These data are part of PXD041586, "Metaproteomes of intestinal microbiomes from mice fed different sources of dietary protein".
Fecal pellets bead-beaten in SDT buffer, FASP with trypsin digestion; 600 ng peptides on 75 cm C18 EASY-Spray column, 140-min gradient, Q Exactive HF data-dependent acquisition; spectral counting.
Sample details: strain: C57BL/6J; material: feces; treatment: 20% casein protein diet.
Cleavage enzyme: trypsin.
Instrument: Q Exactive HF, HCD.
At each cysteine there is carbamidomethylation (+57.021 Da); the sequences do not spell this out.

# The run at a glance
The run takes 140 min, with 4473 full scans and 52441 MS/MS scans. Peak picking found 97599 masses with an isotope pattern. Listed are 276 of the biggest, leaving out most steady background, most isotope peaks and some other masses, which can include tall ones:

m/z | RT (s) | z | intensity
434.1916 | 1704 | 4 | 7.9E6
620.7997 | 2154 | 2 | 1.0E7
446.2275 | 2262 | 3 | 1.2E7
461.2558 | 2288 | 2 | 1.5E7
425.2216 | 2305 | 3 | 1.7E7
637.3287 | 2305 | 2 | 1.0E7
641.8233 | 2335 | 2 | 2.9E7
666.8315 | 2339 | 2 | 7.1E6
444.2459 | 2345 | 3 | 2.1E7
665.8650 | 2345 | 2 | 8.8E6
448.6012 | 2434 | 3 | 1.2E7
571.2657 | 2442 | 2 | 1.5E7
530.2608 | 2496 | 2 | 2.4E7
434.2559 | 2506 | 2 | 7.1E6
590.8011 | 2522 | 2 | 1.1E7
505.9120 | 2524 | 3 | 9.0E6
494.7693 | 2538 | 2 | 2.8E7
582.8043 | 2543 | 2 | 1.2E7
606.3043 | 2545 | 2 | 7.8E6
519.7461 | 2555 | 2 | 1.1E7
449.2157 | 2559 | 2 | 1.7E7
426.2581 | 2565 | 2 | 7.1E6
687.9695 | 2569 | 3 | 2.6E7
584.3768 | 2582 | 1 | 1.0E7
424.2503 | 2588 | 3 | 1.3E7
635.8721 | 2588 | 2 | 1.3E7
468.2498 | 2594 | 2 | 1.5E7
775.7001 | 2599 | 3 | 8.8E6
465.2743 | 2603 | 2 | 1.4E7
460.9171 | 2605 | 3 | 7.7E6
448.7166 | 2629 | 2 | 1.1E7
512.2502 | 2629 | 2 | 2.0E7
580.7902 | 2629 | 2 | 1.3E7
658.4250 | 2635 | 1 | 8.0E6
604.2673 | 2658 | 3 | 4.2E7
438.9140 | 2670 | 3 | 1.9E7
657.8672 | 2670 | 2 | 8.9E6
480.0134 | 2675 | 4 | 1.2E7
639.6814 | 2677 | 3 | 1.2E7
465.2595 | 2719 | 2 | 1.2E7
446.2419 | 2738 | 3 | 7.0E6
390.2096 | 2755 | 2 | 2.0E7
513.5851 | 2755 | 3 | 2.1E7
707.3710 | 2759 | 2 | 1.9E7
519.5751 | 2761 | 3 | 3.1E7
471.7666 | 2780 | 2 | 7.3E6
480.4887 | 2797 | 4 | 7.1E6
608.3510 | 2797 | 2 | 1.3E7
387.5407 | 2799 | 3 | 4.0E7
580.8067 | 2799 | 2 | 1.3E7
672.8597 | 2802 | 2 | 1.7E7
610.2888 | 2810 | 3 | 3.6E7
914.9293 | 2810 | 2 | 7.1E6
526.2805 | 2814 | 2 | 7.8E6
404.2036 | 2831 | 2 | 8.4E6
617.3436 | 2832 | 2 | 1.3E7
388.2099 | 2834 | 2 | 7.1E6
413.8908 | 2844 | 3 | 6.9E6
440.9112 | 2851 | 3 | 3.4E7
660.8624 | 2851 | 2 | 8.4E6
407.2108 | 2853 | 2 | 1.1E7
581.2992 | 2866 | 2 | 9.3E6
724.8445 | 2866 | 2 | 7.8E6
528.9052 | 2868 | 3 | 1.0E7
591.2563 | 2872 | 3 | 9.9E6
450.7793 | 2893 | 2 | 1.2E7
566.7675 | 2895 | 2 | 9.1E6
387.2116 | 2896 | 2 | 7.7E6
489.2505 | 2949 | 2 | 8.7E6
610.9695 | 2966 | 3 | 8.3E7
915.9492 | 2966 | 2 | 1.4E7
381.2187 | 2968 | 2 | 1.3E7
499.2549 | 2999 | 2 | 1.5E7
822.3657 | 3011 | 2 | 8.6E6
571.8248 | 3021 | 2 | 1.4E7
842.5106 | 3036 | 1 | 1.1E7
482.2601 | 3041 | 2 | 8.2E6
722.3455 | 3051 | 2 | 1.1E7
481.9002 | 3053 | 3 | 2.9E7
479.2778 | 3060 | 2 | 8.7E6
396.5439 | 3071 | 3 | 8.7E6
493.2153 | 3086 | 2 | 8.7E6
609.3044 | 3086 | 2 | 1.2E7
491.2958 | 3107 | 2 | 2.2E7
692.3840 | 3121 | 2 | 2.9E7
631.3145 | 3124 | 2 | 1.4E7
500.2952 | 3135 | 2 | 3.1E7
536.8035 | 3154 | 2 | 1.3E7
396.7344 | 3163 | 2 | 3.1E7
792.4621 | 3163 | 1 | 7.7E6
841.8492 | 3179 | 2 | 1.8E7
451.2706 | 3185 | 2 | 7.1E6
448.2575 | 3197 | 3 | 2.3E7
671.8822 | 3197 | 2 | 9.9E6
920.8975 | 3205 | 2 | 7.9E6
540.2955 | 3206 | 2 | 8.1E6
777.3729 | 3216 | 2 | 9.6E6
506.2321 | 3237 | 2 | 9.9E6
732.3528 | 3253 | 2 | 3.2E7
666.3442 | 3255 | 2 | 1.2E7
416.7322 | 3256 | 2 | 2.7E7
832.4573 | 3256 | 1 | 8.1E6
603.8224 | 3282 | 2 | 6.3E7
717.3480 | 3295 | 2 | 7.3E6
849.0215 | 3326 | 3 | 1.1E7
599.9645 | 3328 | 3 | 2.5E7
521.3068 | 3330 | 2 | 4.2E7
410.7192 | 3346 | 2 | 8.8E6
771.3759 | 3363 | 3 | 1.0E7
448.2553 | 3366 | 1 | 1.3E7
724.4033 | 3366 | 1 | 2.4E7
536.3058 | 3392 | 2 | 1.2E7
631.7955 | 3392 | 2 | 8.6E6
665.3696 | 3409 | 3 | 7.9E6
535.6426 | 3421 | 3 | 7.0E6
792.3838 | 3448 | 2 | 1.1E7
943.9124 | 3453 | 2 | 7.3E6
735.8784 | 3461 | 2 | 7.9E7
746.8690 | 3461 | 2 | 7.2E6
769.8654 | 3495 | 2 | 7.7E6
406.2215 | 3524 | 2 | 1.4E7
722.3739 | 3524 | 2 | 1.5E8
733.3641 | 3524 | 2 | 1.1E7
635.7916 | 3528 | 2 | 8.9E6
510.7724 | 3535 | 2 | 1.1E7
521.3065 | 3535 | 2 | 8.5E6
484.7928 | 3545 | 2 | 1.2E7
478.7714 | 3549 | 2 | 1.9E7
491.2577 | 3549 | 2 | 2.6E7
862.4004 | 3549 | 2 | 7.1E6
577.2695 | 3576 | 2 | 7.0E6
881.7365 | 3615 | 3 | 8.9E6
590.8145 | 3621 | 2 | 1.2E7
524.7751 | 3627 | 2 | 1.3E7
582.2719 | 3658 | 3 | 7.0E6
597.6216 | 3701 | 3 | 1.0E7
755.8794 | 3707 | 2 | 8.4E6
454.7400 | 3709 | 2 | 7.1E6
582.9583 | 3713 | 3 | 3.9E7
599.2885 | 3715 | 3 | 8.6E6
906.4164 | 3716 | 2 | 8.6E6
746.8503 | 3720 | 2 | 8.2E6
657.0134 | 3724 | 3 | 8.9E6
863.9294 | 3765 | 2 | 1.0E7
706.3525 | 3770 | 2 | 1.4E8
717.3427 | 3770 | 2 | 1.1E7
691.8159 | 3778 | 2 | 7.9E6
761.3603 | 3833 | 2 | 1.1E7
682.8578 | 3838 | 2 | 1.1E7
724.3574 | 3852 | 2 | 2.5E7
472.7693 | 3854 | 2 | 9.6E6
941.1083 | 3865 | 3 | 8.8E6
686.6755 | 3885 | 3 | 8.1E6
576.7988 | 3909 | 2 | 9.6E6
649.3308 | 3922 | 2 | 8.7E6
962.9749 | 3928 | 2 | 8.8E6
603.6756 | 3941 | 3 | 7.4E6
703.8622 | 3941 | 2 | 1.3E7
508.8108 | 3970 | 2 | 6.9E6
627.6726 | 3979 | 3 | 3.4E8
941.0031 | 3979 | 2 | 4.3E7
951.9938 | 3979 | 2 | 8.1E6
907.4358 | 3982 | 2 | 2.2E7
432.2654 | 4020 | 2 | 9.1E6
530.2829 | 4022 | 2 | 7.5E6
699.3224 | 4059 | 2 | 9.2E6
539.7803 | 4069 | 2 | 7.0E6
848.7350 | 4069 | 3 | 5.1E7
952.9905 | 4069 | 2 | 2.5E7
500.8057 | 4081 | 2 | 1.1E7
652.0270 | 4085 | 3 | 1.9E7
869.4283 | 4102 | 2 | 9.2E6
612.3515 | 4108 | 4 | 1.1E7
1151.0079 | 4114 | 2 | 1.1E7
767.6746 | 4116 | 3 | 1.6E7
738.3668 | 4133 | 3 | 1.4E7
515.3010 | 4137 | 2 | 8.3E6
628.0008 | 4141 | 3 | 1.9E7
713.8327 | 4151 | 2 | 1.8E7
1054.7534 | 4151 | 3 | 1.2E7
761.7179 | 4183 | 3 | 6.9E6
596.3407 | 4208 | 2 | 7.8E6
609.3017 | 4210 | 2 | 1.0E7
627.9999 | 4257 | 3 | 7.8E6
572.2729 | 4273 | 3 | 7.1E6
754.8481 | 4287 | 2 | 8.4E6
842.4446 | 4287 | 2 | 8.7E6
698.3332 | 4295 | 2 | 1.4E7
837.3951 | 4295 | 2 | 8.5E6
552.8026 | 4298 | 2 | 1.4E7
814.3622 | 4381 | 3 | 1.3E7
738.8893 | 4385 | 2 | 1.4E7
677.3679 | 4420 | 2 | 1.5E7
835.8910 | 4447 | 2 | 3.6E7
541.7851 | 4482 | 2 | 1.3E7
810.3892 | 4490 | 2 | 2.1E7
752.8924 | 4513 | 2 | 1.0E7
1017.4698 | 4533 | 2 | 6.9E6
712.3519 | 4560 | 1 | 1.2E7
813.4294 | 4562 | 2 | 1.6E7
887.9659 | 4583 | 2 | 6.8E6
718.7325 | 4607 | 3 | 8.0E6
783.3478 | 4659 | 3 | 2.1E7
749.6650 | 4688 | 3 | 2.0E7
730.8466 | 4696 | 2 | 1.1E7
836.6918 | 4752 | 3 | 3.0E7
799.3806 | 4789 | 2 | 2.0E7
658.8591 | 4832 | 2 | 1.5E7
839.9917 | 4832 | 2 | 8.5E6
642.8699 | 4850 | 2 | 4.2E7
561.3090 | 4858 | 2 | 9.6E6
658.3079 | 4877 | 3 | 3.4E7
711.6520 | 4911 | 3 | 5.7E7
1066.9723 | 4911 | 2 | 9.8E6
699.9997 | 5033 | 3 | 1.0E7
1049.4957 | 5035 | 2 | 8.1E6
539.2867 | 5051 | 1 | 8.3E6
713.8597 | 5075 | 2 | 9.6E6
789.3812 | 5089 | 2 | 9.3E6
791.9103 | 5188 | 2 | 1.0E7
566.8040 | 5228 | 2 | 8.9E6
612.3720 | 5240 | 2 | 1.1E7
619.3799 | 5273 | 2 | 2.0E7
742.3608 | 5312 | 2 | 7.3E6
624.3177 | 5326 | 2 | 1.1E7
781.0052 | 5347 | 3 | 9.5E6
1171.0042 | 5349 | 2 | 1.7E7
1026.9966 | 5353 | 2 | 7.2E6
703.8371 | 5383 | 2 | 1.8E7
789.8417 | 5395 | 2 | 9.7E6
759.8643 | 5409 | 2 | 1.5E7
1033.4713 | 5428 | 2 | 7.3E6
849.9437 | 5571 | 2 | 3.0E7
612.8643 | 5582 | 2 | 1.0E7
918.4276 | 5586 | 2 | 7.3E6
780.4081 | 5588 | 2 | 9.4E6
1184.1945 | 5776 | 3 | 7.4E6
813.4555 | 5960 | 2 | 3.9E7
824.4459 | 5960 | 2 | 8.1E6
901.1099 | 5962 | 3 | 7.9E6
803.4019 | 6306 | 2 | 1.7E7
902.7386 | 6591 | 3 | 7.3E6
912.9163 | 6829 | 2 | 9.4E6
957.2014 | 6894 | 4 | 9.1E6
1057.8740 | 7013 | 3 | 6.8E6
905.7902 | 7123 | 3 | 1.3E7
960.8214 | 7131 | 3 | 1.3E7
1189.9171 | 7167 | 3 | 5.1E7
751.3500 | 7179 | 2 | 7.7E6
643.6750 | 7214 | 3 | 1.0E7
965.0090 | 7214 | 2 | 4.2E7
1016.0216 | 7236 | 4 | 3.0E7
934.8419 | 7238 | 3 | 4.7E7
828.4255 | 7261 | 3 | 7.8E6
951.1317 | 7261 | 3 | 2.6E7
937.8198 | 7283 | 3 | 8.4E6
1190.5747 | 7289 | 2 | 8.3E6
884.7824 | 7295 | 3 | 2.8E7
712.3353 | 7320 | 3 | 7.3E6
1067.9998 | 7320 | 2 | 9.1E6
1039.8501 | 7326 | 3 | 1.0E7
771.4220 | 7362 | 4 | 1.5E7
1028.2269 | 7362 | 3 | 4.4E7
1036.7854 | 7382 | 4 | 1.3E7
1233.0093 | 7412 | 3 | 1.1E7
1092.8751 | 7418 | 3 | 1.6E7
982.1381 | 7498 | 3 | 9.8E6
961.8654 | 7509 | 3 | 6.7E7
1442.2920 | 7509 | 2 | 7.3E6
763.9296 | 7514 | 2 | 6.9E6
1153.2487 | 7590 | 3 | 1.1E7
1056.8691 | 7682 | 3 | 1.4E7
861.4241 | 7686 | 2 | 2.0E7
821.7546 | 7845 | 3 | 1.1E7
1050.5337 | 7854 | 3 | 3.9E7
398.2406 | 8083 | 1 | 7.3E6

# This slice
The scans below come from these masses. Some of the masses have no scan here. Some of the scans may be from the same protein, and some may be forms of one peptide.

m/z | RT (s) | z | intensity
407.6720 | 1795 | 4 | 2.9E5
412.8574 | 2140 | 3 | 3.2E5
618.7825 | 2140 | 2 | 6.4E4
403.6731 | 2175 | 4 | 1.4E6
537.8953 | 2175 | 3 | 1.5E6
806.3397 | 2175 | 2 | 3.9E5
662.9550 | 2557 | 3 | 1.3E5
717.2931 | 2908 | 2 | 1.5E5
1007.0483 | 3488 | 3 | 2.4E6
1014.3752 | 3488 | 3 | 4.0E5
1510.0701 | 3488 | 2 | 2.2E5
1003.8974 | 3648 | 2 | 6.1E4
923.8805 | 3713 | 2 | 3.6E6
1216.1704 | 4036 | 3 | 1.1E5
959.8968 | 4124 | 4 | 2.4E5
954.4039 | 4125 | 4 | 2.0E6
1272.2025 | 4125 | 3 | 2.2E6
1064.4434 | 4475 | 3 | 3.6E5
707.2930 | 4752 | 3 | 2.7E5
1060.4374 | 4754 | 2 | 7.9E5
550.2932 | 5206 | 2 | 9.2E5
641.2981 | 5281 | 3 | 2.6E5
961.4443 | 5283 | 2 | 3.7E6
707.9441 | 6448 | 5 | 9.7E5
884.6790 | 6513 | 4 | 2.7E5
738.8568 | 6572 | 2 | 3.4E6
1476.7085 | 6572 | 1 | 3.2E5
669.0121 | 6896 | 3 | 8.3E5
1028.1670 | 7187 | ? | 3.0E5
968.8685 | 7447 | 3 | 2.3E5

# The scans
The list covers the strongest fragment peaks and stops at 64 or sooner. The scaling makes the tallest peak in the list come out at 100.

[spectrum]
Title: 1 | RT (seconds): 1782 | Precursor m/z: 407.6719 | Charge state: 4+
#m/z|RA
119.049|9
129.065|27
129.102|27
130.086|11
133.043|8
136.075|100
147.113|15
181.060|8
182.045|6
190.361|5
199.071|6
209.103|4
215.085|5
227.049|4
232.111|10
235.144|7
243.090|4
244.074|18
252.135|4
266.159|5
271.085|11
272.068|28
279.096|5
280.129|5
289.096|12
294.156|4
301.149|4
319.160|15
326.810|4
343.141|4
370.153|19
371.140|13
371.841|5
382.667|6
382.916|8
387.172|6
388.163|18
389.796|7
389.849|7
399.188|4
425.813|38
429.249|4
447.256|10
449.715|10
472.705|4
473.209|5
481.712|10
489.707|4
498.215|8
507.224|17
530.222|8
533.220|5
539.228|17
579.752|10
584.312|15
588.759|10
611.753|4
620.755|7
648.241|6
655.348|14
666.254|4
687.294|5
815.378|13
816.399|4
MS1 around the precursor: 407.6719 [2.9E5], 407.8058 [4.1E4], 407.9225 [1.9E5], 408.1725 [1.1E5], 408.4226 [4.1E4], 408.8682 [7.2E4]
Candidate: QCVYDM[Oxidation]CAHKGDK
Reliability: 99%
Protein: Mucin-2 (Fcgbp, E9Q9C6, Mus musculus)
Labelled peaks:
- 129.102: y1-H2O
- 130.086: y1-NH3
- 133.043: immonium C(cam)
- 136.075: immonium Y
- 147.113: y1
- 209.103: int(AH)
- 266.159: int(HK)
- 271.085: b2-H2O
- 272.068: b2-NH3
- 279.096: int(YD)
- 289.096: b2
- 301.149: y3-H2O
- 319.160: y3
- 370.153: b3-H2O
- 371.140: b3-NH3
- 388.163: b3
- 399.188: y7-H2O²⁺
- 429.249: y4-H2O
- 447.256: y4
- 449.715: y8-CH4SO²⁺
- 472.705: y8-H2O²⁺
- 481.712: y8²⁺
- 507.224: y9-CH4SO²⁺
- 530.222: y9-H2O²⁺
- 533.220: b4-H2O
- 539.228: y9²⁺
- 584.312: y5
- 588.759: y10-CH4SO²⁺
- 611.753: y10-H2O²⁺
- 620.755: y10²⁺
- 648.241: b5-H2O
- 655.348: y6
- 666.254: b5
- 815.378: y7

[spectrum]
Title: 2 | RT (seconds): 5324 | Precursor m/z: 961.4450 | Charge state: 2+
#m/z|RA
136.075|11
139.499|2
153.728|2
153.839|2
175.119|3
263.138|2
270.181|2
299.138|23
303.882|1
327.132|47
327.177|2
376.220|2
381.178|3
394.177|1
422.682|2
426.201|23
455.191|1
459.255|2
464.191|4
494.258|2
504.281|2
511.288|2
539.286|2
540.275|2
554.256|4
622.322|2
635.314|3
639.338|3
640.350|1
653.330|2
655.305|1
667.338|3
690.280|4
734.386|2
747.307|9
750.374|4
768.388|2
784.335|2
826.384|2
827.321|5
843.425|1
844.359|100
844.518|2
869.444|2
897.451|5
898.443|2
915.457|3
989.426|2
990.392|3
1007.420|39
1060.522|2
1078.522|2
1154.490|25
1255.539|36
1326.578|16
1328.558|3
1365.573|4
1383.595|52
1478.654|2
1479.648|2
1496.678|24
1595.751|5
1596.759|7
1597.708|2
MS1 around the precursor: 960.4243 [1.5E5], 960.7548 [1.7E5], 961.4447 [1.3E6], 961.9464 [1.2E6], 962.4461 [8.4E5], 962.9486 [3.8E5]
Candidate: YYVLGATFYPGPECER
Reliability: 99%
Protein: Mucin-2 (Fcgbp, E9Q9C6, Mus musculus)
Labelled peaks:
- 136.075: immonium Y
- 175.119: y1
- 263.138: int(YV)
- 270.181: int(VLG)
- 299.138: a2
- 327.132: b2
- 376.220: int(YVL)
- 381.178: int(PGPE)
- 426.201: b3
- 464.191: y3
- 511.288: a4
- 539.286: b4
- 667.338: b6
- 690.280: y5
- 747.307: y6
- 750.374: b7-H2O
- 768.388: b7
- 844.359: y7
- 897.451: b8-H2O
- 915.457: b8
- 990.392: y8-NH3
- 1007.420: y8
- 1078.522: b9
- 1154.490: y9
- 1255.539: y10
- 1326.578: y11
- 1365.573: y12-H2O
- 1383.595: y12
- 1479.648: y13-NH3
- 1496.678: y13
- 1595.751: y14
- 1596.759: y14+i

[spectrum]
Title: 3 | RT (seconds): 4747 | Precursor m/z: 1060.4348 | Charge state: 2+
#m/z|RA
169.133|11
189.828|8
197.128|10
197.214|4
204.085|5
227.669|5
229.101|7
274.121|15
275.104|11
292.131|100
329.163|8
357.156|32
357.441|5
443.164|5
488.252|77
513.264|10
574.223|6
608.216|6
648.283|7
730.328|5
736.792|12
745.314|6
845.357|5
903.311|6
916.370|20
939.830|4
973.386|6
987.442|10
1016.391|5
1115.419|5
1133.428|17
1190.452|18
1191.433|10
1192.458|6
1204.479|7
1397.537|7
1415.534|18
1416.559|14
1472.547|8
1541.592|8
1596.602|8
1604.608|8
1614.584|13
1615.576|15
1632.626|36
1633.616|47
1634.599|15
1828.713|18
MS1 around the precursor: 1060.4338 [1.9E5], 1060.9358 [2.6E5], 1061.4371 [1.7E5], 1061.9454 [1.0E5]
Candidate: APGSSLGCGEGCGPQGCPVCL
Reliability: 90%
Protein: Mucin-2 (Fcgbp, E9Q9C6, Mus musculus)
Labelled peaks:
- 169.133: int(PV-CO)
- 197.128: int(PV)
- 274.121: y2-H2O
- 292.131: y2
- 357.156: int(CPV)
- 488.252: y4
- 513.264: b6
- 648.283: y5
- 730.328: b8
- 916.370: b10
- 973.386: b11
- 987.442: y9
- 1115.419: b12-H2O
- 1133.428: b12
- 1190.452: b13
- 1204.479: y11
- 1397.537: b15-H2O
- 1415.534: b15
- 1604.608: a17
- 1614.584: b17-H2O
- 1615.576: b17-NH3
- 1632.626: b17
- 1633.616: b17+i
- 1828.713: b19

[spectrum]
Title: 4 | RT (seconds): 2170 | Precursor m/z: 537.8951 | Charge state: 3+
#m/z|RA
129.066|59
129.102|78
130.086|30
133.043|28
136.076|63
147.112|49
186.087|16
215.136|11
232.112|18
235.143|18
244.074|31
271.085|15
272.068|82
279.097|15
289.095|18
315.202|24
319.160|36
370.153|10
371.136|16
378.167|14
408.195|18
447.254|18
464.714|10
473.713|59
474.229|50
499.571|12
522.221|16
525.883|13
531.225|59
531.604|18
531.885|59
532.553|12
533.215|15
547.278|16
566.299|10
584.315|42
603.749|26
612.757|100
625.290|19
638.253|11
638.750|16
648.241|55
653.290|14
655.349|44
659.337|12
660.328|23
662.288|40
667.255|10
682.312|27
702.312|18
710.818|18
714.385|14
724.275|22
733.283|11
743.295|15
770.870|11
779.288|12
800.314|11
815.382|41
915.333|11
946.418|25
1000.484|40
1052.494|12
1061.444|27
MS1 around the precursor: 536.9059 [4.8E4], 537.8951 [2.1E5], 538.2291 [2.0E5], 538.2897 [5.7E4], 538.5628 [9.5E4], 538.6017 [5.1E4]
Relative to scan 1, this peptide measures about 16.00 Da lighter. The peaks in common include that scan's b2, y1, y3, y4, y5, y6 and y7. Shifted by that mass, divided by the ion's charge: scan 1's y8²⁺ to 473.713, y9²⁺ to 531.225, y10²⁺ to 612.757.
Candidate: QCVYDMCAHKGDK
Reliability: 99%
Protein: Mucin-2 (Fcgbp, E9Q9C6, Mus musculus)
Labelled peaks:
- 129.102: y1-H2O
- 130.086: y1-NH3
- 133.043: immonium C(cam)
- 136.076: immonium Y
- 147.112: y1
- 271.085: b2-H2O
- 272.068: b2-NH3
- 279.097: int(YD)
- 289.095: b2
- 319.160: y3
- 370.153: b3-H2O
- 371.136: b3-NH3
- 408.195: y7²⁺
- 447.254: y4
- 473.713: y8²⁺
- 522.221: y9-H2O²⁺
- 531.225: y9²⁺
- 531.885: precursor-H2O³⁺
- 533.215: b4-H2O
- 566.299: y5-H2O
- 584.315: y5
- 603.749: y10-H2O²⁺
- 612.757: y10²⁺
- 638.253: b10-H2O²⁺
- 638.750: b10-NH3²⁺
- 648.241: b5-H2O
- 653.290: y11-H2O²⁺
- 655.349: y6
- 662.288: y11²⁺
- 667.255: b11-NH3²⁺
- 724.275: b12-H2O²⁺
- 733.283: b12²⁺
- 779.288: b6-H2O
- 815.382: y7
- 946.418: y8
- 1061.444: y9

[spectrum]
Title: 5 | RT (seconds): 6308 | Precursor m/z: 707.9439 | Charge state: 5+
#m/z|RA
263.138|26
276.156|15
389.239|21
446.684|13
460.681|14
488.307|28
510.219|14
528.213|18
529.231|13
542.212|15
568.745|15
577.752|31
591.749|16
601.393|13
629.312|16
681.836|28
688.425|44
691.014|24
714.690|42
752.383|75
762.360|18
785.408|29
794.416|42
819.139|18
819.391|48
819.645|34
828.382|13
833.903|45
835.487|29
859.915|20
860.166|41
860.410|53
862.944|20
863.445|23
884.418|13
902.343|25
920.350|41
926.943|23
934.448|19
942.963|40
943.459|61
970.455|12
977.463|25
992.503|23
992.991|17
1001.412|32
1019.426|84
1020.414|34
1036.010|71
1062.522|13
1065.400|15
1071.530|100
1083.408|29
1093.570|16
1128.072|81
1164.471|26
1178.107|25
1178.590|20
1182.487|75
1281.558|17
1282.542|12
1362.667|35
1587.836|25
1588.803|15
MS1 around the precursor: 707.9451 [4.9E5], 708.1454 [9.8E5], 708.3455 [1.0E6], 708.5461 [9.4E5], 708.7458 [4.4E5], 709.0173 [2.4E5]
Candidate: VYDLHGSCSYVLASVCHPKPGDEEFSIVLEK
Reliability: 99%
Protein: Mucin-2 (Fcgbp, E9Q9C6, Mus musculus)
Labelled peaks:
- 263.138: b2
- 276.156: y2
- 389.239: y3
- 488.307: y4
- 510.219: b9²⁺
- 591.749: b10²⁺
- 601.393: y5
- 681.836: y12²⁺
- 688.425: y6
- 691.014: y18³⁺
- 714.690: y19³⁺
- 752.383: y20³⁺
- 785.408: y21³⁺
- 794.416: y14²⁺
- 835.487: y7
- 862.944: y15²⁺
- 863.445: y15²⁺+i
- 934.448: y16-NH3²⁺
- 942.963: y16²⁺
- 943.459: y16²⁺+i
- 992.503: y17²⁺
- 1001.412: b9-H2O
- 1019.426: b9
- 1036.010: y18²⁺
- 1062.522: y19-H2O²⁺
- 1071.530: y19²⁺
- 1093.570: y9
- 1128.072: y20²⁺
- 1164.471: b10-H2O
- 1182.487: b10
- 1281.558: b11
- 1362.667: y12
- 1587.836: y14

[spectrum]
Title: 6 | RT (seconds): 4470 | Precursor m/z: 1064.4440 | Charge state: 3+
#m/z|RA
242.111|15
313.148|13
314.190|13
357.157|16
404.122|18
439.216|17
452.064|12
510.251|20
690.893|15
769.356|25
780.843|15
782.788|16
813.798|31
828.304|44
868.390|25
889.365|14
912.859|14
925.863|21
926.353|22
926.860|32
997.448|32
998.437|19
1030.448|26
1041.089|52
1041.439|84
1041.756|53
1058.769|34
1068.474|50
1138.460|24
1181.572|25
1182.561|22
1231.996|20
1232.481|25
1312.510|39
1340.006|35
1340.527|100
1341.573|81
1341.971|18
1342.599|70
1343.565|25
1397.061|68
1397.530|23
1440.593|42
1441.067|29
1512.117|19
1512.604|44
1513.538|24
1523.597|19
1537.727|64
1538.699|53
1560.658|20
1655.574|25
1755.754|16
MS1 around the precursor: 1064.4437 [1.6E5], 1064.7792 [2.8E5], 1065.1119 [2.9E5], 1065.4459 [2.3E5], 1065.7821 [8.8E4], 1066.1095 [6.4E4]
Candidate: APGSSLGCGEGCGPQGCPVCLAEETQAYEK + a sodium ion in place of a proton (+21.982 Da) (site open)
Reliability: 40%
Protein: Mucin-2 (Fcgbp, E9Q9C6, Mus musculus), if the peptide is right
Labelled peaks:
- 242.111: int(PGS)
- 313.148: b4
- 357.157: int(CPV)
- 439.216: y3
- 510.251: y4
- 769.356: y13²⁺
- 868.390: y7
- 997.448: y8
- 1058.769: precursor-NH3³⁺
- 1068.474: y9
- 1181.572: y10
- 1340.006: y24²⁺
- 1341.573: y11
- 1512.117: y28²⁺
- 1537.727: y13
- 1560.658: y29²⁺

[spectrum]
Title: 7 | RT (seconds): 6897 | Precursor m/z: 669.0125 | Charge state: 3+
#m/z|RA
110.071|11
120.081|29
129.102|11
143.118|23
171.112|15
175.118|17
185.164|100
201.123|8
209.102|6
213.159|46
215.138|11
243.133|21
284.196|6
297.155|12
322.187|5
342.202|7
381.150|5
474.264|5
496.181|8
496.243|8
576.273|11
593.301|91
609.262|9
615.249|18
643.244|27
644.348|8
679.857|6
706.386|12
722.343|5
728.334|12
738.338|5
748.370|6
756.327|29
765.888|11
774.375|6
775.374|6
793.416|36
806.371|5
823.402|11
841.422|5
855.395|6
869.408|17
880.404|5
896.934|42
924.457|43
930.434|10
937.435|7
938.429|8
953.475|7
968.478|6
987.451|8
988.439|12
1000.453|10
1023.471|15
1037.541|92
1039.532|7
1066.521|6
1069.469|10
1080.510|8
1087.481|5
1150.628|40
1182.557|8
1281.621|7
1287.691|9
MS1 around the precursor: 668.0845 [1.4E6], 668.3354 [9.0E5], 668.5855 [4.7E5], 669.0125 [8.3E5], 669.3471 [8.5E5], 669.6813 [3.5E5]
Candidate: VLFDGDAHILMSIPSSFR
Reliability: 99%
Protein: Mucin-2 (Fcgbp, E9Q9C6, Mus musculus)
Labelled peaks:
- 110.071: immonium H
- 120.081: immonium F
- 175.118: y1
- 185.164: a2
- 201.123: int(SI)
- 209.102: int(AH)
- 213.159: b2
- 297.155: y5²⁺
- 322.187: y2
- 381.150: int(GDAH)
- 496.243: y4
- 576.273: y5-NH3
- 593.301: y5
- 644.348: y11²⁺
- 679.857: y12²⁺
- 706.386: y6
- 765.888: y14²⁺
- 793.416: y7
- 823.402: y15²⁺
- 855.395: b8
- 896.934: y16²⁺
- 924.457: y8
- 953.475: y17²⁺
- 968.478: b9
- 1037.541: y9
- 1150.628: y10
- 1281.621: b12-H2O
- 1287.691: y11

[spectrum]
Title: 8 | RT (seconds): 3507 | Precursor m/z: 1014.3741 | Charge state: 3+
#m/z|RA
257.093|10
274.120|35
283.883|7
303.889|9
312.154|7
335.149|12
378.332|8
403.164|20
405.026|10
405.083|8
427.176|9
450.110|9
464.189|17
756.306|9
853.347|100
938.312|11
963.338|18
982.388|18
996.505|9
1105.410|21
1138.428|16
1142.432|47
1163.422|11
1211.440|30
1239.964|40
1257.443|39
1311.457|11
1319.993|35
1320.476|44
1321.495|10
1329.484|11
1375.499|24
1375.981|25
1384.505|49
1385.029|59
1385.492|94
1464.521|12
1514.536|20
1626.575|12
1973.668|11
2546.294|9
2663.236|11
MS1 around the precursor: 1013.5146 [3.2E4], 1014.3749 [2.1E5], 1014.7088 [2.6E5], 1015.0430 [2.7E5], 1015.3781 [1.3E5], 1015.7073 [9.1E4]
Candidate: LCECGPDGQVTCQEGADCEPYEECR and a sodium ion in place of a proton (+21.982 Da), position not fixed by the fragments
Reliability: 90%
Protein: Mucin-2 (Fcgbp, E9Q9C6, Mus musculus)
Labelled peaks:
- 274.120: b2
- 335.149: y2
- 403.164: b3
- 427.176: y6²⁺
- 450.110: int(CEC)
- 464.189: y3
- 756.306: y5
- 853.347: y6
- 963.338: y15²⁺
- 982.388: y7
- 1105.410: y18²⁺
- 1142.432: y8
- 1211.440: y20²⁺
- 1239.964: y21²⁺
- 1257.443: y9
- 1311.457: y10-NH3
- 1319.993: y22²⁺
- 1375.499: y23-H2O²⁺
- 1375.981: y23-NH3²⁺
- 1384.505: y23²⁺
- 1385.492: y11
- 1464.521: y24²⁺

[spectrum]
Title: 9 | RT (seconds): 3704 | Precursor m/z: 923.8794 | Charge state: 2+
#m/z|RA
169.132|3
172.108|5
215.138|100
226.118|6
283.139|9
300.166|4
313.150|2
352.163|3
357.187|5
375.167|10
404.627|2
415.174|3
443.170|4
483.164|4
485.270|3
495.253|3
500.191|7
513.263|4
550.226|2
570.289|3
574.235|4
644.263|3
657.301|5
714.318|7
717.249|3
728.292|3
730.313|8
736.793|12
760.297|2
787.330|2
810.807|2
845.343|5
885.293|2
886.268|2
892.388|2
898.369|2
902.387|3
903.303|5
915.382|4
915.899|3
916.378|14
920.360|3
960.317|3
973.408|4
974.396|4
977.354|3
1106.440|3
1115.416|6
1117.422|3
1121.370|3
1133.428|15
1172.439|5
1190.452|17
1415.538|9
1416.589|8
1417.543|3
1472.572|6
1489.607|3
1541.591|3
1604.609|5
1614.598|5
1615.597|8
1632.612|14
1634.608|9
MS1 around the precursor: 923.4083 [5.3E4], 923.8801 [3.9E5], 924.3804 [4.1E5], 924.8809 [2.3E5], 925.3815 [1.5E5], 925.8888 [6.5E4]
Compared with scan 3, this peptide measures about 273.11 Da lighter. The peaks in common include scan 3's b6, b8, b10, b11, b12, b13, b15 and b17. Shifted by that mass: that scan's y4 to 215.138 (y2 here), y5 to 375.167 (y3 here), y9 to 714.318 (y7 here).
Candidate: APGSSLGCGEGCGPQGCPV
Reliability: 99%
Protein: Mucin-2 (Fcgbp, E9Q9C6, Mus musculus)
Labelled peaks:
- 215.138: y2
- 226.118: b3
- 283.139: int(GPQ)
- 313.150: b4
- 375.167: y3
- 443.170: int(CGPQ)
- 485.270: a6
- 495.253: b6-H2O
- 513.263: b6
- 570.289: b7
- 657.301: y6
- 714.318: y7
- 730.313: b8
- 787.330: b9
- 898.369: b10-H2O
- 916.378: b10
- 973.408: b11
- 1115.416: b12-H2O
- 1117.422: y11
- 1133.428: b12
- 1172.439: b13-H2O
- 1190.452: b13
- 1415.538: b15
- 1472.572: b16
- 1604.609: y16-NH3
- 1614.598: b17-H2O
- 1615.597: b17-NH3
- 1632.612: b17

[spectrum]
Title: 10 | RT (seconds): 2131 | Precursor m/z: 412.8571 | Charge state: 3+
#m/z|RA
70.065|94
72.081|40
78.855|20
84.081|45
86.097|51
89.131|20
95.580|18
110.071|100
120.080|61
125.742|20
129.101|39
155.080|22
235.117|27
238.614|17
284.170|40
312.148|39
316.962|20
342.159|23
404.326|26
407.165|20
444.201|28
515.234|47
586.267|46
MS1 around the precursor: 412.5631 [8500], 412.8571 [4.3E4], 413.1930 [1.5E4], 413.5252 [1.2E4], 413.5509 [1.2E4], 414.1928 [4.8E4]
Candidate: DPHGPFAACHK
Reliability: 95%
Protein: Mucin-2 (Fcgbp, E9Q9C6, Mus musculus)
Labelled peaks:
- 70.065: immonium P
- 84.081: immonium K-NH3
- 110.071: immonium H
- 120.080: immonium F
- 129.101: y1-H2O
- 155.080: int(GP)
- 235.117: int(PH)
- 284.170: y2
- 407.165: b4
- 444.201: y3
- 515.234: y4
- 586.267: y5

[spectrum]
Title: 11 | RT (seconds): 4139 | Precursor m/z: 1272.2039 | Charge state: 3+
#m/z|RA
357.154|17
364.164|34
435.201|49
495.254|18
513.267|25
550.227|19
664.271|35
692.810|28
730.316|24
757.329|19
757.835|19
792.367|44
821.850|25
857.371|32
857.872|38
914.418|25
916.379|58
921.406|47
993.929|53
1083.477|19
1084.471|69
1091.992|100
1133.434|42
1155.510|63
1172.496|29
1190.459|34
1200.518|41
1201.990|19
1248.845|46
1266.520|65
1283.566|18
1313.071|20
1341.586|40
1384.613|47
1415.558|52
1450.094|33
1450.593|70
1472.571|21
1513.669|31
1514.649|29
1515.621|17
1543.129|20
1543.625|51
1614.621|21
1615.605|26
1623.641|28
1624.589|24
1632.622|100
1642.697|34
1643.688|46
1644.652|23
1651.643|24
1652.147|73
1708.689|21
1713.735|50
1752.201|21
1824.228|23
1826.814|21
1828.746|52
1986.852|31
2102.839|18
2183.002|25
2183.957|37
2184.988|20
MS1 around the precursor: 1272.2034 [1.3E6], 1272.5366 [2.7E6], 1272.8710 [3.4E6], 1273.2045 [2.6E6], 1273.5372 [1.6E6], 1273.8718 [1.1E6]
Compared with scan 3, the neutral mass is about 1694.73 Da heavier. Shared peaks include scan 3's b6, b8, b10, b12, b13, b15, b17 and b19. Shifted by that mass: scan 3's y2 to 1986.852 (y17 here).
Candidate: APGSSLGCGEGCGPQGCPVCLAEETQAYEKNDACGK
Reliability: 99%
Protein: Mucin-2 (Fcgbp, E9Q9C6, Mus musculus)
Labelled peaks:
- 364.164: y3
- 435.201: y4
- 495.254: b6-H2O
- 513.267: b6
- 550.227: y5
- 664.271: y6
- 692.810: y12²⁺
- 730.316: b8
- 757.329: y13²⁺
- 757.835: y13²⁺+i
- 792.367: y7
- 821.850: y14²⁺
- 857.371: y15²⁺
- 857.872: y15²⁺+i
- 916.379: b10
- 921.406: y8
- 993.929: y17²⁺
- 1083.477: y19-NH3²⁺
- 1084.471: y9
- 1091.992: y19²⁺
- 1133.434: b12
- 1155.510: y10
- 1190.459: b13
- 1200.518: y21²⁺
- 1266.520: precursor-NH3³⁺
- 1283.566: y11
- 1313.071: y23²⁺
- 1341.586: y24²⁺
- 1384.613: y12
- 1415.558: b15
- 1450.094: y26²⁺
- 1450.593: y26²⁺+i
- 1472.571: b16
- 1513.669: y13
- 1514.649: y27²⁺
- 1543.129: y28²⁺
- 1543.625: y28²⁺+i
- 1614.621: b17-H2O
- 1615.605: b17-NH3
- 1632.622: b17
- 1642.697: y14
- 1643.688: y14+i
- 1651.643: y30²⁺
- 1652.147: y30²⁺+i
- 1713.735: y15
- 1826.814: y16
- 1828.746: b19
- 1986.852: y17

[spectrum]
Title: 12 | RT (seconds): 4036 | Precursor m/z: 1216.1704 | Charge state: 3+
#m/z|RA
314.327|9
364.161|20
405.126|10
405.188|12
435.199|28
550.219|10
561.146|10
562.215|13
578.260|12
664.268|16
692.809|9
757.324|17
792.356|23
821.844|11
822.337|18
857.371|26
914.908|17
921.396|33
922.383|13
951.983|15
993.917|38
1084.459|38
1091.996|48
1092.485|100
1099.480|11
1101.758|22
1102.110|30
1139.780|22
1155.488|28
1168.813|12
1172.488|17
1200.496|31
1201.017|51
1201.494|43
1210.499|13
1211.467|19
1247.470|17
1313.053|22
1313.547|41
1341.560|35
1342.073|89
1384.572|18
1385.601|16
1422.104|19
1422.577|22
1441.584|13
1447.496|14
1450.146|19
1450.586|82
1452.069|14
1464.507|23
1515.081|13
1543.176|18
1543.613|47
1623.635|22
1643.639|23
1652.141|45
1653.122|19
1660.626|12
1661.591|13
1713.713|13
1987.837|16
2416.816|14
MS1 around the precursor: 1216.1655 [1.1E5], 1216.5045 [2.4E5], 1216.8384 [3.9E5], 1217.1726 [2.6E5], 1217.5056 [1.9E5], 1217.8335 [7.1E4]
Compared with scan 11, this peptide measures about 168.10 Da lighter. Recurring here: scan 11's y14²⁺, y15, y15²⁺, y17²⁺, y19²⁺, y21²⁺, y23²⁺ and y24²⁺. Moved by the same mass: that scan's b8 to 562.215 (b6 here), b15 to 1247.470 (b13 here), b17 to 1464.507 (b15 here), b19 to 1660.626 (b17 here).
Candidate: GSSLGCGEGCGPQGCPVCLAEETQAYEKNDACGK
Reliability: 99%
Protein: Mucin-2 (Fcgbp, E9Q9C6, Mus musculus)
Labelled peaks:
- 364.161: y3
- 435.199: y4
- 550.219: y5
- 562.215: b6
- 578.260: y10²⁺
- 664.268: y6
- 692.809: y12²⁺
- 757.324: y13²⁺
- 792.356: y7
- 821.844: y14²⁺
- 857.371: y15²⁺
- 921.396: y8
- 993.917: y17²⁺
- 1084.459: y9
- 1091.996: y19²⁺
- 1155.488: y10
- 1200.496: y21²⁺
- 1210.499: precursor-NH3³⁺
- 1247.470: b13
- 1313.053: y23²⁺
- 1313.547: y23²⁺+i
- 1341.560: y24²⁺
- 1342.073: y24²⁺+i
- 1384.572: y12
- 1441.584: y26-NH3²⁺
- 1447.496: b15-NH3
- 1464.507: b15
- 1660.626: b17
- 1713.713: y15

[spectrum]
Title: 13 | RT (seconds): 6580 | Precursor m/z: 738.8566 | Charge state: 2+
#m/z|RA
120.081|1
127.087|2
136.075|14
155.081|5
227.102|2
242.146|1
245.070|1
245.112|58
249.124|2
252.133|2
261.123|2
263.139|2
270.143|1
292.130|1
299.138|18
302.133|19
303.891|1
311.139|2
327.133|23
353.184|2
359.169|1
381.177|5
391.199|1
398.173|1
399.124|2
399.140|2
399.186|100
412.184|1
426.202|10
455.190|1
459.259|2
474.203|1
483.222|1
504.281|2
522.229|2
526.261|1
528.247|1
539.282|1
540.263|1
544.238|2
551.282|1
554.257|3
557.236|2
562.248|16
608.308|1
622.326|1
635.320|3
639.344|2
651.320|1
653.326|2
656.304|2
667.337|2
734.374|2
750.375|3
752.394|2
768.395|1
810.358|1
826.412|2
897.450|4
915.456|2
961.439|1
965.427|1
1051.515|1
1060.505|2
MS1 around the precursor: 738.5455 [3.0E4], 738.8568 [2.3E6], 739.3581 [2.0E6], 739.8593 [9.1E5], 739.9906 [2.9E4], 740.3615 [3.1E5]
Relative to scan 2, the neutral mass is about 445.18 Da lighter. Recurring here: scan 2's b2, b3, b4, b6, b7 and b8. Moved by the same mass: that scan's y6 to 302.133 (y3 here), y7 to 399.186 (y4 here), y8 to 562.248 (y5 here), y10 to 810.358 (y7 here), y13 to 1051.515 (y10 here).
Candidate: YYVLGATFYPGPE
Reliability: 99%
Protein: Mucin-2 (Fcgbp, E9Q9C6, Mus musculus)
Labelled peaks:
- 120.081: immonium F
- 127.087: int(PG-CO)
- 136.075: immonium Y
- 155.081: int(PG)
- 227.102: y2-H2O
- 242.146: int(LGA)
- 245.112: y2
- 249.124: int(TF)
- 252.133: int(PGP)
- 261.123: int(YP)
- 263.139: int(YV)
- 299.138: a2
- 302.133: y3
- 311.139: int(FY)
- 327.133: b2
- 381.177: y4-H2O
- 399.186: y4
- 412.184: int(TFY)
- 426.202: b3
- 483.222: int(ATFY)
- 539.282: b4
- 544.238: y5-H2O
- 562.248: y5
- 639.344: a6
- 667.337: b6
- 750.375: b7-H2O
- 768.395: b7
- 810.358: y7
- 897.450: b8-H2O
- 915.456: b8
- 1051.515: y10
- 1060.505: b9-H2O

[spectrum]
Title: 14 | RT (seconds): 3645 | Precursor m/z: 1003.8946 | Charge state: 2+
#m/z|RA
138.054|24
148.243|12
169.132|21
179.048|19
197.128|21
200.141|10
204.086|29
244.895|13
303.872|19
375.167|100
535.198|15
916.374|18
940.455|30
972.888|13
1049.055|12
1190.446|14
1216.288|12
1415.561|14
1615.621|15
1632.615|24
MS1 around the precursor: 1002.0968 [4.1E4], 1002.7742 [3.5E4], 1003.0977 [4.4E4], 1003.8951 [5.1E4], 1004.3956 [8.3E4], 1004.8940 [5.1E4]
Compared with scan 3, the neutral mass is about 113.08 Da lighter. The peaks in common include scan 3's b10, b13, b15 and b17. Moved by the same mass: scan 3's y2 to 179.048 (y1 here), y4 to 375.167 (y3 here), y5 to 535.198 (y4 here).
Candidate: APGSSLGCGEGCGPQGCPVC
Reliability: 90%
Protein: Mucin-2 (Fcgbp, E9Q9C6, Mus musculus)
Labelled peaks:
- 169.132: int(PV-CO)
- 179.048: y1
- 197.128: int(PV)
- 375.167: y3
- 535.198: y4
- 916.374: b10
- 1190.446: b13
- 1415.561: b15
- 1632.615: b17

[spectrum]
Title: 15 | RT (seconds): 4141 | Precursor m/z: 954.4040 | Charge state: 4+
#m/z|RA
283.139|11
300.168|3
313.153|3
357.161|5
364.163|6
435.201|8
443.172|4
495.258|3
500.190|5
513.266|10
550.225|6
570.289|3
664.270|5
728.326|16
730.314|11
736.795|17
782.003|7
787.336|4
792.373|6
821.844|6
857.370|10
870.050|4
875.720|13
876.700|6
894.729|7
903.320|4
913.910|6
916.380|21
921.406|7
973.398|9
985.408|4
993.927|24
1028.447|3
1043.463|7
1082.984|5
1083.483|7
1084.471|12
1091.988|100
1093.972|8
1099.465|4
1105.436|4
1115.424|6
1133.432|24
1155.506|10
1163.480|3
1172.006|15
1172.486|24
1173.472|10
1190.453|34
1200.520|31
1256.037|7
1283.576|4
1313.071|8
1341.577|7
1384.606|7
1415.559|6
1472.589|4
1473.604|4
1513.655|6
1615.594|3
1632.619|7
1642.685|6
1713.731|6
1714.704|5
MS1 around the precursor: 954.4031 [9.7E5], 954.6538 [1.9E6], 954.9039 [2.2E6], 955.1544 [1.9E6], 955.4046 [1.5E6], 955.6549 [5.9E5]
The same neutral mass as scan 11, at another charge and at about the same time. Recurring here: that scan's y14²⁺, y15, y15²⁺, y17²⁺, y19²⁺, y21²⁺, y23²⁺ and y24²⁺.
Candidate: APGSSLGCGEGCGPQGCPVCLAEETQAYEKNDACGK
Reliability: 98%
Protein: Mucin-2 (Fcgbp, E9Q9C6, Mus musculus)
Labelled peaks:
- 283.139: int(GPQ)
- 313.153: b4
- 357.161: int(CPV)
- 364.163: y3
- 435.201: y4
- 443.172: int(CGPQ)
- 495.258: b6-H2O
- 513.266: b6
- 550.225: y5
- 570.289: b7
- 664.270: y6
- 728.326: y19³⁺
- 730.314: b8
- 787.336: b9
- 792.373: y7
- 821.844: y14²⁺
- 857.370: y15²⁺
- 875.720: y23³⁺
- 894.729: y24³⁺
- 913.910: y16²⁺
- 916.380: b10
- 921.406: y8
- 973.398: b11
- 985.408: y17-NH3²⁺
- 993.927: y17²⁺
- 1043.463: y18²⁺
- 1082.984: y19-H2O²⁺
- 1083.483: y19-NH3²⁺
- 1084.471: y9
- 1091.988: y19²⁺
- 1105.436: a12
- 1115.424: b12-H2O
- 1133.432: b12
- 1155.506: y10
- 1163.480: y20-NH3²⁺
- 1172.006: y20²⁺
- 1190.453: b13
- 1200.520: y21²⁺
- 1256.037: y22-NH3²⁺
- 1283.576: y11
- 1313.071: y23²⁺
- 1341.577: y24²⁺
- 1384.606: y12
- 1415.559: b15
- 1472.589: b16
- 1473.604: b16+i
- 1513.655: y13
- 1615.594: b17-NH3
- 1632.619: b17
- 1642.685: y14
- 1713.731: y15

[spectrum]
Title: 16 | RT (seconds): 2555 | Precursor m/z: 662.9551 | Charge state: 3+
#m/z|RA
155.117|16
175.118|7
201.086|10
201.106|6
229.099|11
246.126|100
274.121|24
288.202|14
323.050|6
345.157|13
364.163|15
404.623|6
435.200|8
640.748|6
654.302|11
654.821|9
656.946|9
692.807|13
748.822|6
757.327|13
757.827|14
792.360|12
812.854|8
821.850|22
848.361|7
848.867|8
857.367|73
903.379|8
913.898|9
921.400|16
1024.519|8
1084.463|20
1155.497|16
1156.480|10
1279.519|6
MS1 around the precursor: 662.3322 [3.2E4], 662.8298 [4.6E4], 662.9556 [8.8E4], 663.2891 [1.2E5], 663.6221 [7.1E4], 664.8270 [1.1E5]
Against scan 12, this peptide measures about 1659.65 Da lighter. Recurring here: scan 12's y7, y8, y9, y10, y12²⁺, y13²⁺, y14²⁺ and y15²⁺.
Candidate: CLAEETQAYEKNDACGK
Reliability: 99%
Protein: Mucin-2 (Fcgbp, E9Q9C6, Mus musculus)
Labelled peaks:
- 201.086: int(AE)
- 246.126: a2
- 274.121: b2
- 345.157: b3
- 364.163: y3
- 435.200: y4
- 656.946: precursor-H2O³⁺
- 692.807: y12²⁺
- 748.822: y13-NH3²⁺
- 757.327: y13²⁺
- 757.827: y13²⁺+i
- 792.360: y7
- 821.850: y14²⁺
- 848.361: y15-H2O²⁺
- 848.867: y15-H2O²⁺+i
- 857.367: y15²⁺
- 903.379: b8
- 913.898: y16²⁺
- 921.400: y8
- 1084.463: y9
- 1155.497: y10

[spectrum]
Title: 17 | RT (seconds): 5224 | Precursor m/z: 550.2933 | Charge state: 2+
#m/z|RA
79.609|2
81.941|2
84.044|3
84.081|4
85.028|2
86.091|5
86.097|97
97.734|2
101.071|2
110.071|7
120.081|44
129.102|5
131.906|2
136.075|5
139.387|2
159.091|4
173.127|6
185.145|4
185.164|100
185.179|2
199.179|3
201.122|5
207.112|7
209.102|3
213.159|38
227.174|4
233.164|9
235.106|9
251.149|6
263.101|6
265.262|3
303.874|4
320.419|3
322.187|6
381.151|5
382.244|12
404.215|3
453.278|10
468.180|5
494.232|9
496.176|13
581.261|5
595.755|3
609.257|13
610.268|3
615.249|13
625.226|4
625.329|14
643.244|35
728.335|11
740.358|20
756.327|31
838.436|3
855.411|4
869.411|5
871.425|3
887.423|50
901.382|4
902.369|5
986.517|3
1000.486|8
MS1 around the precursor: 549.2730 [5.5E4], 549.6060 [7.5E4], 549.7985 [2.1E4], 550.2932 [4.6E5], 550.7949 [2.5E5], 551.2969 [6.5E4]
Candidate: VLFDGDAHIL
Reliability: 99%
Protein: Mucin-2 (Fcgbp, E9Q9C6, Mus musculus)
Labelled peaks:
- 86.097: immonium L/I
- 110.071: immonium H
- 120.081: immonium F
- 185.164: a2
- 209.102: int(AH)
- 213.159: b2
- 227.174: y2-H2O
- 235.106: int(FD-CO)
- 251.149: int(HI)
- 263.101: int(FD)
- 322.187: int(AHI)
- 381.151: int(GDAH)
- 382.244: y3
- 453.278: y4
- 625.329: y6
- 740.358: y7
- 869.411: y8-H2O
- 887.423: y8

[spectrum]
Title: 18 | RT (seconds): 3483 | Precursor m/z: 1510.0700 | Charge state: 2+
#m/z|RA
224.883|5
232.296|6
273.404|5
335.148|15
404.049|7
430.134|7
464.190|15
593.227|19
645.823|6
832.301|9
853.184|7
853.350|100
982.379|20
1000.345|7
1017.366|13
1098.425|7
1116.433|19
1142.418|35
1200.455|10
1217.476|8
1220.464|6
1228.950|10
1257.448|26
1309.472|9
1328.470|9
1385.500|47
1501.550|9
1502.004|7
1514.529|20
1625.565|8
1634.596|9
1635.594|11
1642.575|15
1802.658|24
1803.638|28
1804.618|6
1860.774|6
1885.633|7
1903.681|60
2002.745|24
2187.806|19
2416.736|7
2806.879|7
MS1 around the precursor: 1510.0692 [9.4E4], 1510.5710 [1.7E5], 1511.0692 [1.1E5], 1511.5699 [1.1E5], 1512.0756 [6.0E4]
Relative to scan 8, the neutral mass is about 21.98 Da lighter. Recurring here: scan 8's y2, y3, y6, y7, y8, y9 and y11. Moved by the same mass, divided by the ion's charge: scan 8's y20²⁺ to 1200.455, y21²⁺ to 1228.950.
Candidate: LCECGPDGQVTCQEGADCEPYEECR
Reliability: 99%
Protein: Mucin-2 (Fcgbp, E9Q9C6, Mus musculus)
Labelled peaks:
- 335.148: y2
- 430.134: int(CGPD)
- 464.190: y3
- 593.227: y4
- 832.301: b7
- 853.350: y6
- 982.379: y7
- 1000.345: b9-NH3
- 1017.366: b9
- 1098.425: b10-H2O
- 1116.433: b10
- 1142.418: y8
- 1200.455: y20²⁺
- 1217.476: b11
- 1220.464: y21-NH3²⁺
- 1228.950: y21²⁺
- 1257.448: y9
- 1328.470: y10
- 1385.500: y11
- 1501.550: precursor-NH3²⁺
- 1514.529: y12
- 1625.565: y13-NH3
- 1634.596: b14
- 1635.594: b14+i
- 1642.575: y13
- 1802.658: y14
- 1885.633: y15-H2O
- 1903.681: y15
- 2002.745: y16
- 2187.806: y18

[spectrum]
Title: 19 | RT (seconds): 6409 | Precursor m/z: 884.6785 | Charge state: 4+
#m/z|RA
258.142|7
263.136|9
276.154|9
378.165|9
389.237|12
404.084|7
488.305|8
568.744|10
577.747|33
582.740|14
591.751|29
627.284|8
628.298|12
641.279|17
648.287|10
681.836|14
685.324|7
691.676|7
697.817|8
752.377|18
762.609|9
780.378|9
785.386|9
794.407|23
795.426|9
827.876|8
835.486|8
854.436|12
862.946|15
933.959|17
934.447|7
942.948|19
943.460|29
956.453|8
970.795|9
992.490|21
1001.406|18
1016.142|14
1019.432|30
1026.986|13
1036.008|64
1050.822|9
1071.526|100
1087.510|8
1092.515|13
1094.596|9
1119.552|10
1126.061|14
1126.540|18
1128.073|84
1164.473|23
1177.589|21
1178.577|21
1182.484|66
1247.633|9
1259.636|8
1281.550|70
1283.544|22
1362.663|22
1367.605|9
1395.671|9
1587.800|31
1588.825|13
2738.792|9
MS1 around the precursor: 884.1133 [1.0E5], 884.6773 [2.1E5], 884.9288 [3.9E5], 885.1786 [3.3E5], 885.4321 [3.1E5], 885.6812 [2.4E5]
Same neutral mass as scan 5, at another charge, but 2 min later. The peaks in common include that scan's y14²⁺, y15²⁺, y16²⁺, y17²⁺, y18²⁺, y19²⁺, y20²⁺ and y20³⁺.
Candidate: VYDLHGSCSYVLASVCHPKPGDEEFSIVLEK
Reliability: 99%
Protein: Mucin-2 (Fcgbp, E9Q9C6, Mus musculus)
Labelled peaks:
- 258.142: y2-H2O
- 263.136: b2
- 276.154: y2
- 378.165: b3
- 389.237: y3
- 488.305: y4
- 582.740: b10-H2O²⁺
- 591.751: b10²⁺
- 628.298: b5
- 641.279: b11²⁺
- 681.836: y12²⁺
- 685.324: b6
- 697.817: b12²⁺
- 752.377: y20³⁺
- 794.407: y14²⁺
- 835.486: y7
- 854.436: y15-NH3²⁺
- 862.946: y15²⁺
- 933.959: y16-H2O²⁺
- 934.447: y16-NH3²⁺
- 942.948: y16²⁺
- 992.490: y17²⁺
- 1001.406: b9-H2O
- 1019.432: b9
- 1026.986: y18-H2O²⁺
- 1036.008: y18²⁺
- 1071.526: y19²⁺
- 1087.510: b19²⁺
- 1119.552: y20-NH3²⁺
- 1128.073: y20²⁺
- 1164.473: b10-H2O
- 1177.589: y21²⁺
- 1182.484: b10
- 1247.633: y11-H2O
- 1281.550: b11
- 1362.663: y12
- 1587.800: y14

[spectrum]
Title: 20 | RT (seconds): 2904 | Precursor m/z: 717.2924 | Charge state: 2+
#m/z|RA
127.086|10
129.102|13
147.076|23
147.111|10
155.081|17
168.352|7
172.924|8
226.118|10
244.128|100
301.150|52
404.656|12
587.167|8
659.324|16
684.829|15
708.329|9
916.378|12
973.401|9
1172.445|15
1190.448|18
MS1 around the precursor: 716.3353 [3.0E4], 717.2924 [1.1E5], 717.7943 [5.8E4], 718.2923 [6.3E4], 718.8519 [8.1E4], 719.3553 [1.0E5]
Relative to scan 9, this peptide measures about 413.17 Da lighter. Recurring here: scan 9's b3, b10, b11 and b13. Moved by the same mass: scan 9's y6 to 244.128 (y2 here), y7 to 301.150 (y3 here).
Candidate: APGSSLGCGEGCGPQ
Reliability: 90%
Protein: Mucin-2 (Fcgbp, E9Q9C6, Mus musculus)
Labelled peaks:
- 127.086: int(PG-CO)
- 147.076: y1
- 155.081: int(PG)
- 226.118: b3
- 244.128: y2
- 301.150: y3
- 916.378: b10
- 973.401: b11
- 1172.445: b13-H2O
- 1190.448: b13

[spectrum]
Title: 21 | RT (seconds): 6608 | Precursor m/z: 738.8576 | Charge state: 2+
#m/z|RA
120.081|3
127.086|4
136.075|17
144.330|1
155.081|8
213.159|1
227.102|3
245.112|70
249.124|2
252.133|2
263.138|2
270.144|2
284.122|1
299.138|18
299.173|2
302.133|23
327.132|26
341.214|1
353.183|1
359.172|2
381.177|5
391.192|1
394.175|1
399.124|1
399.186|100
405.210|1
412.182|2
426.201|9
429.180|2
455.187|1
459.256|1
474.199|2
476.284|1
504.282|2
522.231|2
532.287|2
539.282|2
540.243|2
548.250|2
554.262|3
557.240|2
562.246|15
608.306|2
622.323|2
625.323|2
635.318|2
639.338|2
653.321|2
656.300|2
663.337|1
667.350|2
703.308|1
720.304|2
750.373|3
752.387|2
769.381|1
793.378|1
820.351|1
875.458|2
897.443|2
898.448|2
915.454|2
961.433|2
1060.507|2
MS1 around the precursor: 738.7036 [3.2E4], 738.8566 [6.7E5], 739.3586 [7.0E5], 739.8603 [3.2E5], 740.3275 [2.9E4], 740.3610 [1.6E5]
The same precursor as scan 13 and at about the same time. Recurring here: that scan's b3, b4, b6, b8, y2, y3, y4 and y5.
Candidate: YYVLGATFYPGPE
Reliability: 99%
Protein: Mucin-2 (Fcgbp, E9Q9C6, Mus musculus)
Labelled peaks:
- 120.081: immonium F
- 127.086: int(PG-CO)
- 136.075: immonium Y
- 155.081: int(PG)
- 213.159: int(VL)
- 227.102: y2-H2O
- 245.112: y2
- 249.124: int(TF)
- 252.133: int(PGP)
- 263.138: int(YV)
- 284.122: y3-H2O
- 299.138: a2
- 302.133: y3
- 327.132: b2
- 341.214: int(VLGA)
- 381.177: y4-H2O
- 394.175: int(TFY-H2O)
- 399.186: y4
- 412.182: int(TFY)
- 426.201: b3
- 539.282: b4
- 562.246: y5
- 667.350: b6
- 750.373: b7-H2O
- 897.443: b8-H2O
- 898.448: b8-H2O+i
- 915.454: b8
- 1060.507: b9-H2O

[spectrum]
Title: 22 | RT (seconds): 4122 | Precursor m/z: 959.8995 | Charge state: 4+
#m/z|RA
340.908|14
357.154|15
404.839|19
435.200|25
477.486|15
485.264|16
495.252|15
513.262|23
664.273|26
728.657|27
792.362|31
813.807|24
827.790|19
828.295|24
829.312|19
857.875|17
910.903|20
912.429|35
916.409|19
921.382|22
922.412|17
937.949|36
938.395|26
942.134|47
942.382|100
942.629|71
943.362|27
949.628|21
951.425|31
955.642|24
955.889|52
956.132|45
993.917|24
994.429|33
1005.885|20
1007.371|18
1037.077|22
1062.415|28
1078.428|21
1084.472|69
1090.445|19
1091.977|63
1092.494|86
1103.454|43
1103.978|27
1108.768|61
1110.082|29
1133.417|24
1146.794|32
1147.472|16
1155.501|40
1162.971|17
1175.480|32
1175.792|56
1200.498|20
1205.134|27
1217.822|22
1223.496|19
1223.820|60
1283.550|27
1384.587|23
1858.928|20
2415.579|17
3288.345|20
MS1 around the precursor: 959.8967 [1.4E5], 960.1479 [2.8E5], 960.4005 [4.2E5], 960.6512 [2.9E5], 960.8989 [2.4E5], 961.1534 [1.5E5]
Candidate: APGSSLGCGEGCGPQGCPVCLAEETQAYEKNDACGK, carrying a sodium ion in place of a proton (+21.982 Da) at an undetermined site
Reliability: 40%
Protein: Mucin-2 (Fcgbp, E9Q9C6, Mus musculus), if the peptide is right
Labelled peaks:
- 435.200: y4
- 495.252: b6-H2O
- 513.262: b6
- 664.273: y6
- 792.362: y7
- 942.134: y35⁴⁺
- 942.382: y35⁴⁺+i
- 942.629: y35⁴⁺+2i
- 955.642: precursor-NH3⁴⁺
- 955.889: precursor-NH3⁴⁺+i
- 956.132: precursor-NH3⁴⁺+2i
- 993.917: y17²⁺
- 1084.472: y9
- 1091.977: y19²⁺
- 1108.768: y30³⁺
- 1155.501: y10
- 1162.971: y20-H2O²⁺
- 1175.480: y32³⁺
- 1200.498: y21²⁺
- 1223.496: y34³⁺
- 1283.550: y11
- 1384.587: y12

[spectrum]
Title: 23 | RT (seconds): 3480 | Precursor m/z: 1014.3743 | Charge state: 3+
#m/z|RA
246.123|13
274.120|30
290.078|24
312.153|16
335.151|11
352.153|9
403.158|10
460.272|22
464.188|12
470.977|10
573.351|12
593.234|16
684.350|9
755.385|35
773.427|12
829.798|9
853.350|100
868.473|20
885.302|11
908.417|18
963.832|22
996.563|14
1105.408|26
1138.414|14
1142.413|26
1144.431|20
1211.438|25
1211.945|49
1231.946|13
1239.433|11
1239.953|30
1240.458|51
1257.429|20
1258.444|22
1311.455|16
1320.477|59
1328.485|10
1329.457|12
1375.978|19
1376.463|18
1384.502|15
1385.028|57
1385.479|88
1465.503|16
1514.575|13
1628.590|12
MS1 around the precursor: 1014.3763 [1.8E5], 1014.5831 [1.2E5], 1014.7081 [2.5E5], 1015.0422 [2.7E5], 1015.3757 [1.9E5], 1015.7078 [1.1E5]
The same precursor as scan 8 and at about the same time. A modification may sit on another residue here, which would move the fragments between the two sites. Shared peaks include scan 8's y3, y6, y8, y9, y11, y20²⁺, y21²⁺ and y23²⁺.
Candidate: LCECGPDGQVTCQEGADCEPYEECR + a sodium ion in place of a proton (+21.982 Da) (site open)
Reliability: 90%
Protein: Mucin-2 (Fcgbp, E9Q9C6, Mus musculus)
Labelled peaks:
- 246.123: a2
- 274.120: b2
- 335.151: y2
- 403.158: b3
- 464.188: y3
- 593.234: y4
- 853.350: y6
- 1138.414: b10
- 1142.413: y8
- 1211.438: y20²⁺
- 1211.945: y20²⁺+i
- 1239.433: y9-H2O
- 1239.953: y21²⁺
- 1240.458: y21²⁺+i
- 1257.429: y9
- 1311.455: y10-NH3
- 1328.485: y10
- 1375.978: y23-NH3²⁺
- 1384.502: y23²⁺
- 1385.479: y11
- 1514.575: y12

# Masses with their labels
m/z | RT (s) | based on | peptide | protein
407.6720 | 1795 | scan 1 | QCVYDM[Oxidation]CAHKGDK | Fcgbp
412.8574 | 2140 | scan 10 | DPHGPFAACHK | Fcgbp
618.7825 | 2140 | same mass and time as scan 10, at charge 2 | DPHGPFAACHK | Fcgbp
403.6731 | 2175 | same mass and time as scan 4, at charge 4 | QCVYDMCAHKGDK | Fcgbp
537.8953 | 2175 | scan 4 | QCVYDMCAHKGDK | Fcgbp
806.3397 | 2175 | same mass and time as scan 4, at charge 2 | QCVYDMCAHKGDK | Fcgbp
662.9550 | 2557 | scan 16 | CLAEETQAYEKNDACGK | Fcgbp
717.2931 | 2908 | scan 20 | APGSSLGCGEGCGPQ | Fcgbp
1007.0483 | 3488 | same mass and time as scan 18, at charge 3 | LCECGPDGQVTCQEGADCEPYEECR | Fcgbp
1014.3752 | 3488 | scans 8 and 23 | LCECGPDGQVTCQEGADCEPYEECR with a sodium ion in place of a proton (+21.982 Da); the site is not settled | Fcgbp
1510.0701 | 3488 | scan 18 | LCECGPDGQVTCQEGADCEPYEECR | Fcgbp
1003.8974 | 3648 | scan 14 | APGSSLGCGEGCGPQGCPVC | Fcgbp
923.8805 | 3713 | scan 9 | APGSSLGCGEGCGPQGCPV | Fcgbp
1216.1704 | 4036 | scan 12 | GSSLGCGEGCGPQGCPVCLAEETQAYEKNDACGK | Fcgbp
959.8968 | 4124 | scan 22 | APGSSLGCGEGCGPQGCPVCLAEETQAYEKNDACGK and a sodium ion in place of a proton (+21.982 Da), position not fixed by the fragments (only a guess) | Fcgbp, if the peptide is right
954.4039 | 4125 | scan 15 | APGSSLGCGEGCGPQGCPVCLAEETQAYEKNDACGK | Fcgbp
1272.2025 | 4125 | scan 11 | APGSSLGCGEGCGPQGCPVCLAEETQAYEKNDACGK | Fcgbp
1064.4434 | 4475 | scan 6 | APGSSLGCGEGCGPQGCPVCLAEETQAYEK with a sodium ion in place of a proton (+21.982 Da) (unlocalised) (only a guess) | Fcgbp, if the peptide is right
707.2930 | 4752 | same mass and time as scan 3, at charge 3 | APGSSLGCGEGCGPQGCPVCL | Fcgbp
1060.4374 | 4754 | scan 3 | APGSSLGCGEGCGPQGCPVCL | Fcgbp
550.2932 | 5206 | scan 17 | VLFDGDAHIL | Fcgbp
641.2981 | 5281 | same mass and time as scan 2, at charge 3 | YYVLGATFYPGPECER | Fcgbp
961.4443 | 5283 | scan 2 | YYVLGATFYPGPECER | Fcgbp
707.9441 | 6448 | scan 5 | VYDLHGSCSYVLASVCHPKPGDEEFSIVLEK | Fcgbp
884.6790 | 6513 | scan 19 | VYDLHGSCSYVLASVCHPKPGDEEFSIVLEK | Fcgbp
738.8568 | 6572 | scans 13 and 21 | YYVLGATFYPGPE | Fcgbp
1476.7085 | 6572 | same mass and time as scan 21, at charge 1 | YYVLGATFYPGPE | Fcgbp
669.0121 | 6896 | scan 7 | VLFDGDAHILMSIPSSFR | Fcgbp
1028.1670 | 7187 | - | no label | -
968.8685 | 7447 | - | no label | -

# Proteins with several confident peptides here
- Scans 1, 2, 3, 4, 5, 7, 8, 9, 10, 11, 12, 13, 14, 15, 16, 17, 18, 19, 20, 21 and 23: 15 peptides of Mucin-2 (Fcgbp, E9Q9C6, Mus musculus). These scans cover residues 1978-2018, 2049-2079, 2140-2157, 2195-2230, 2233-2243 and 2253-2265 of its 2583 residues. Scans 6 and 22 may belong here too.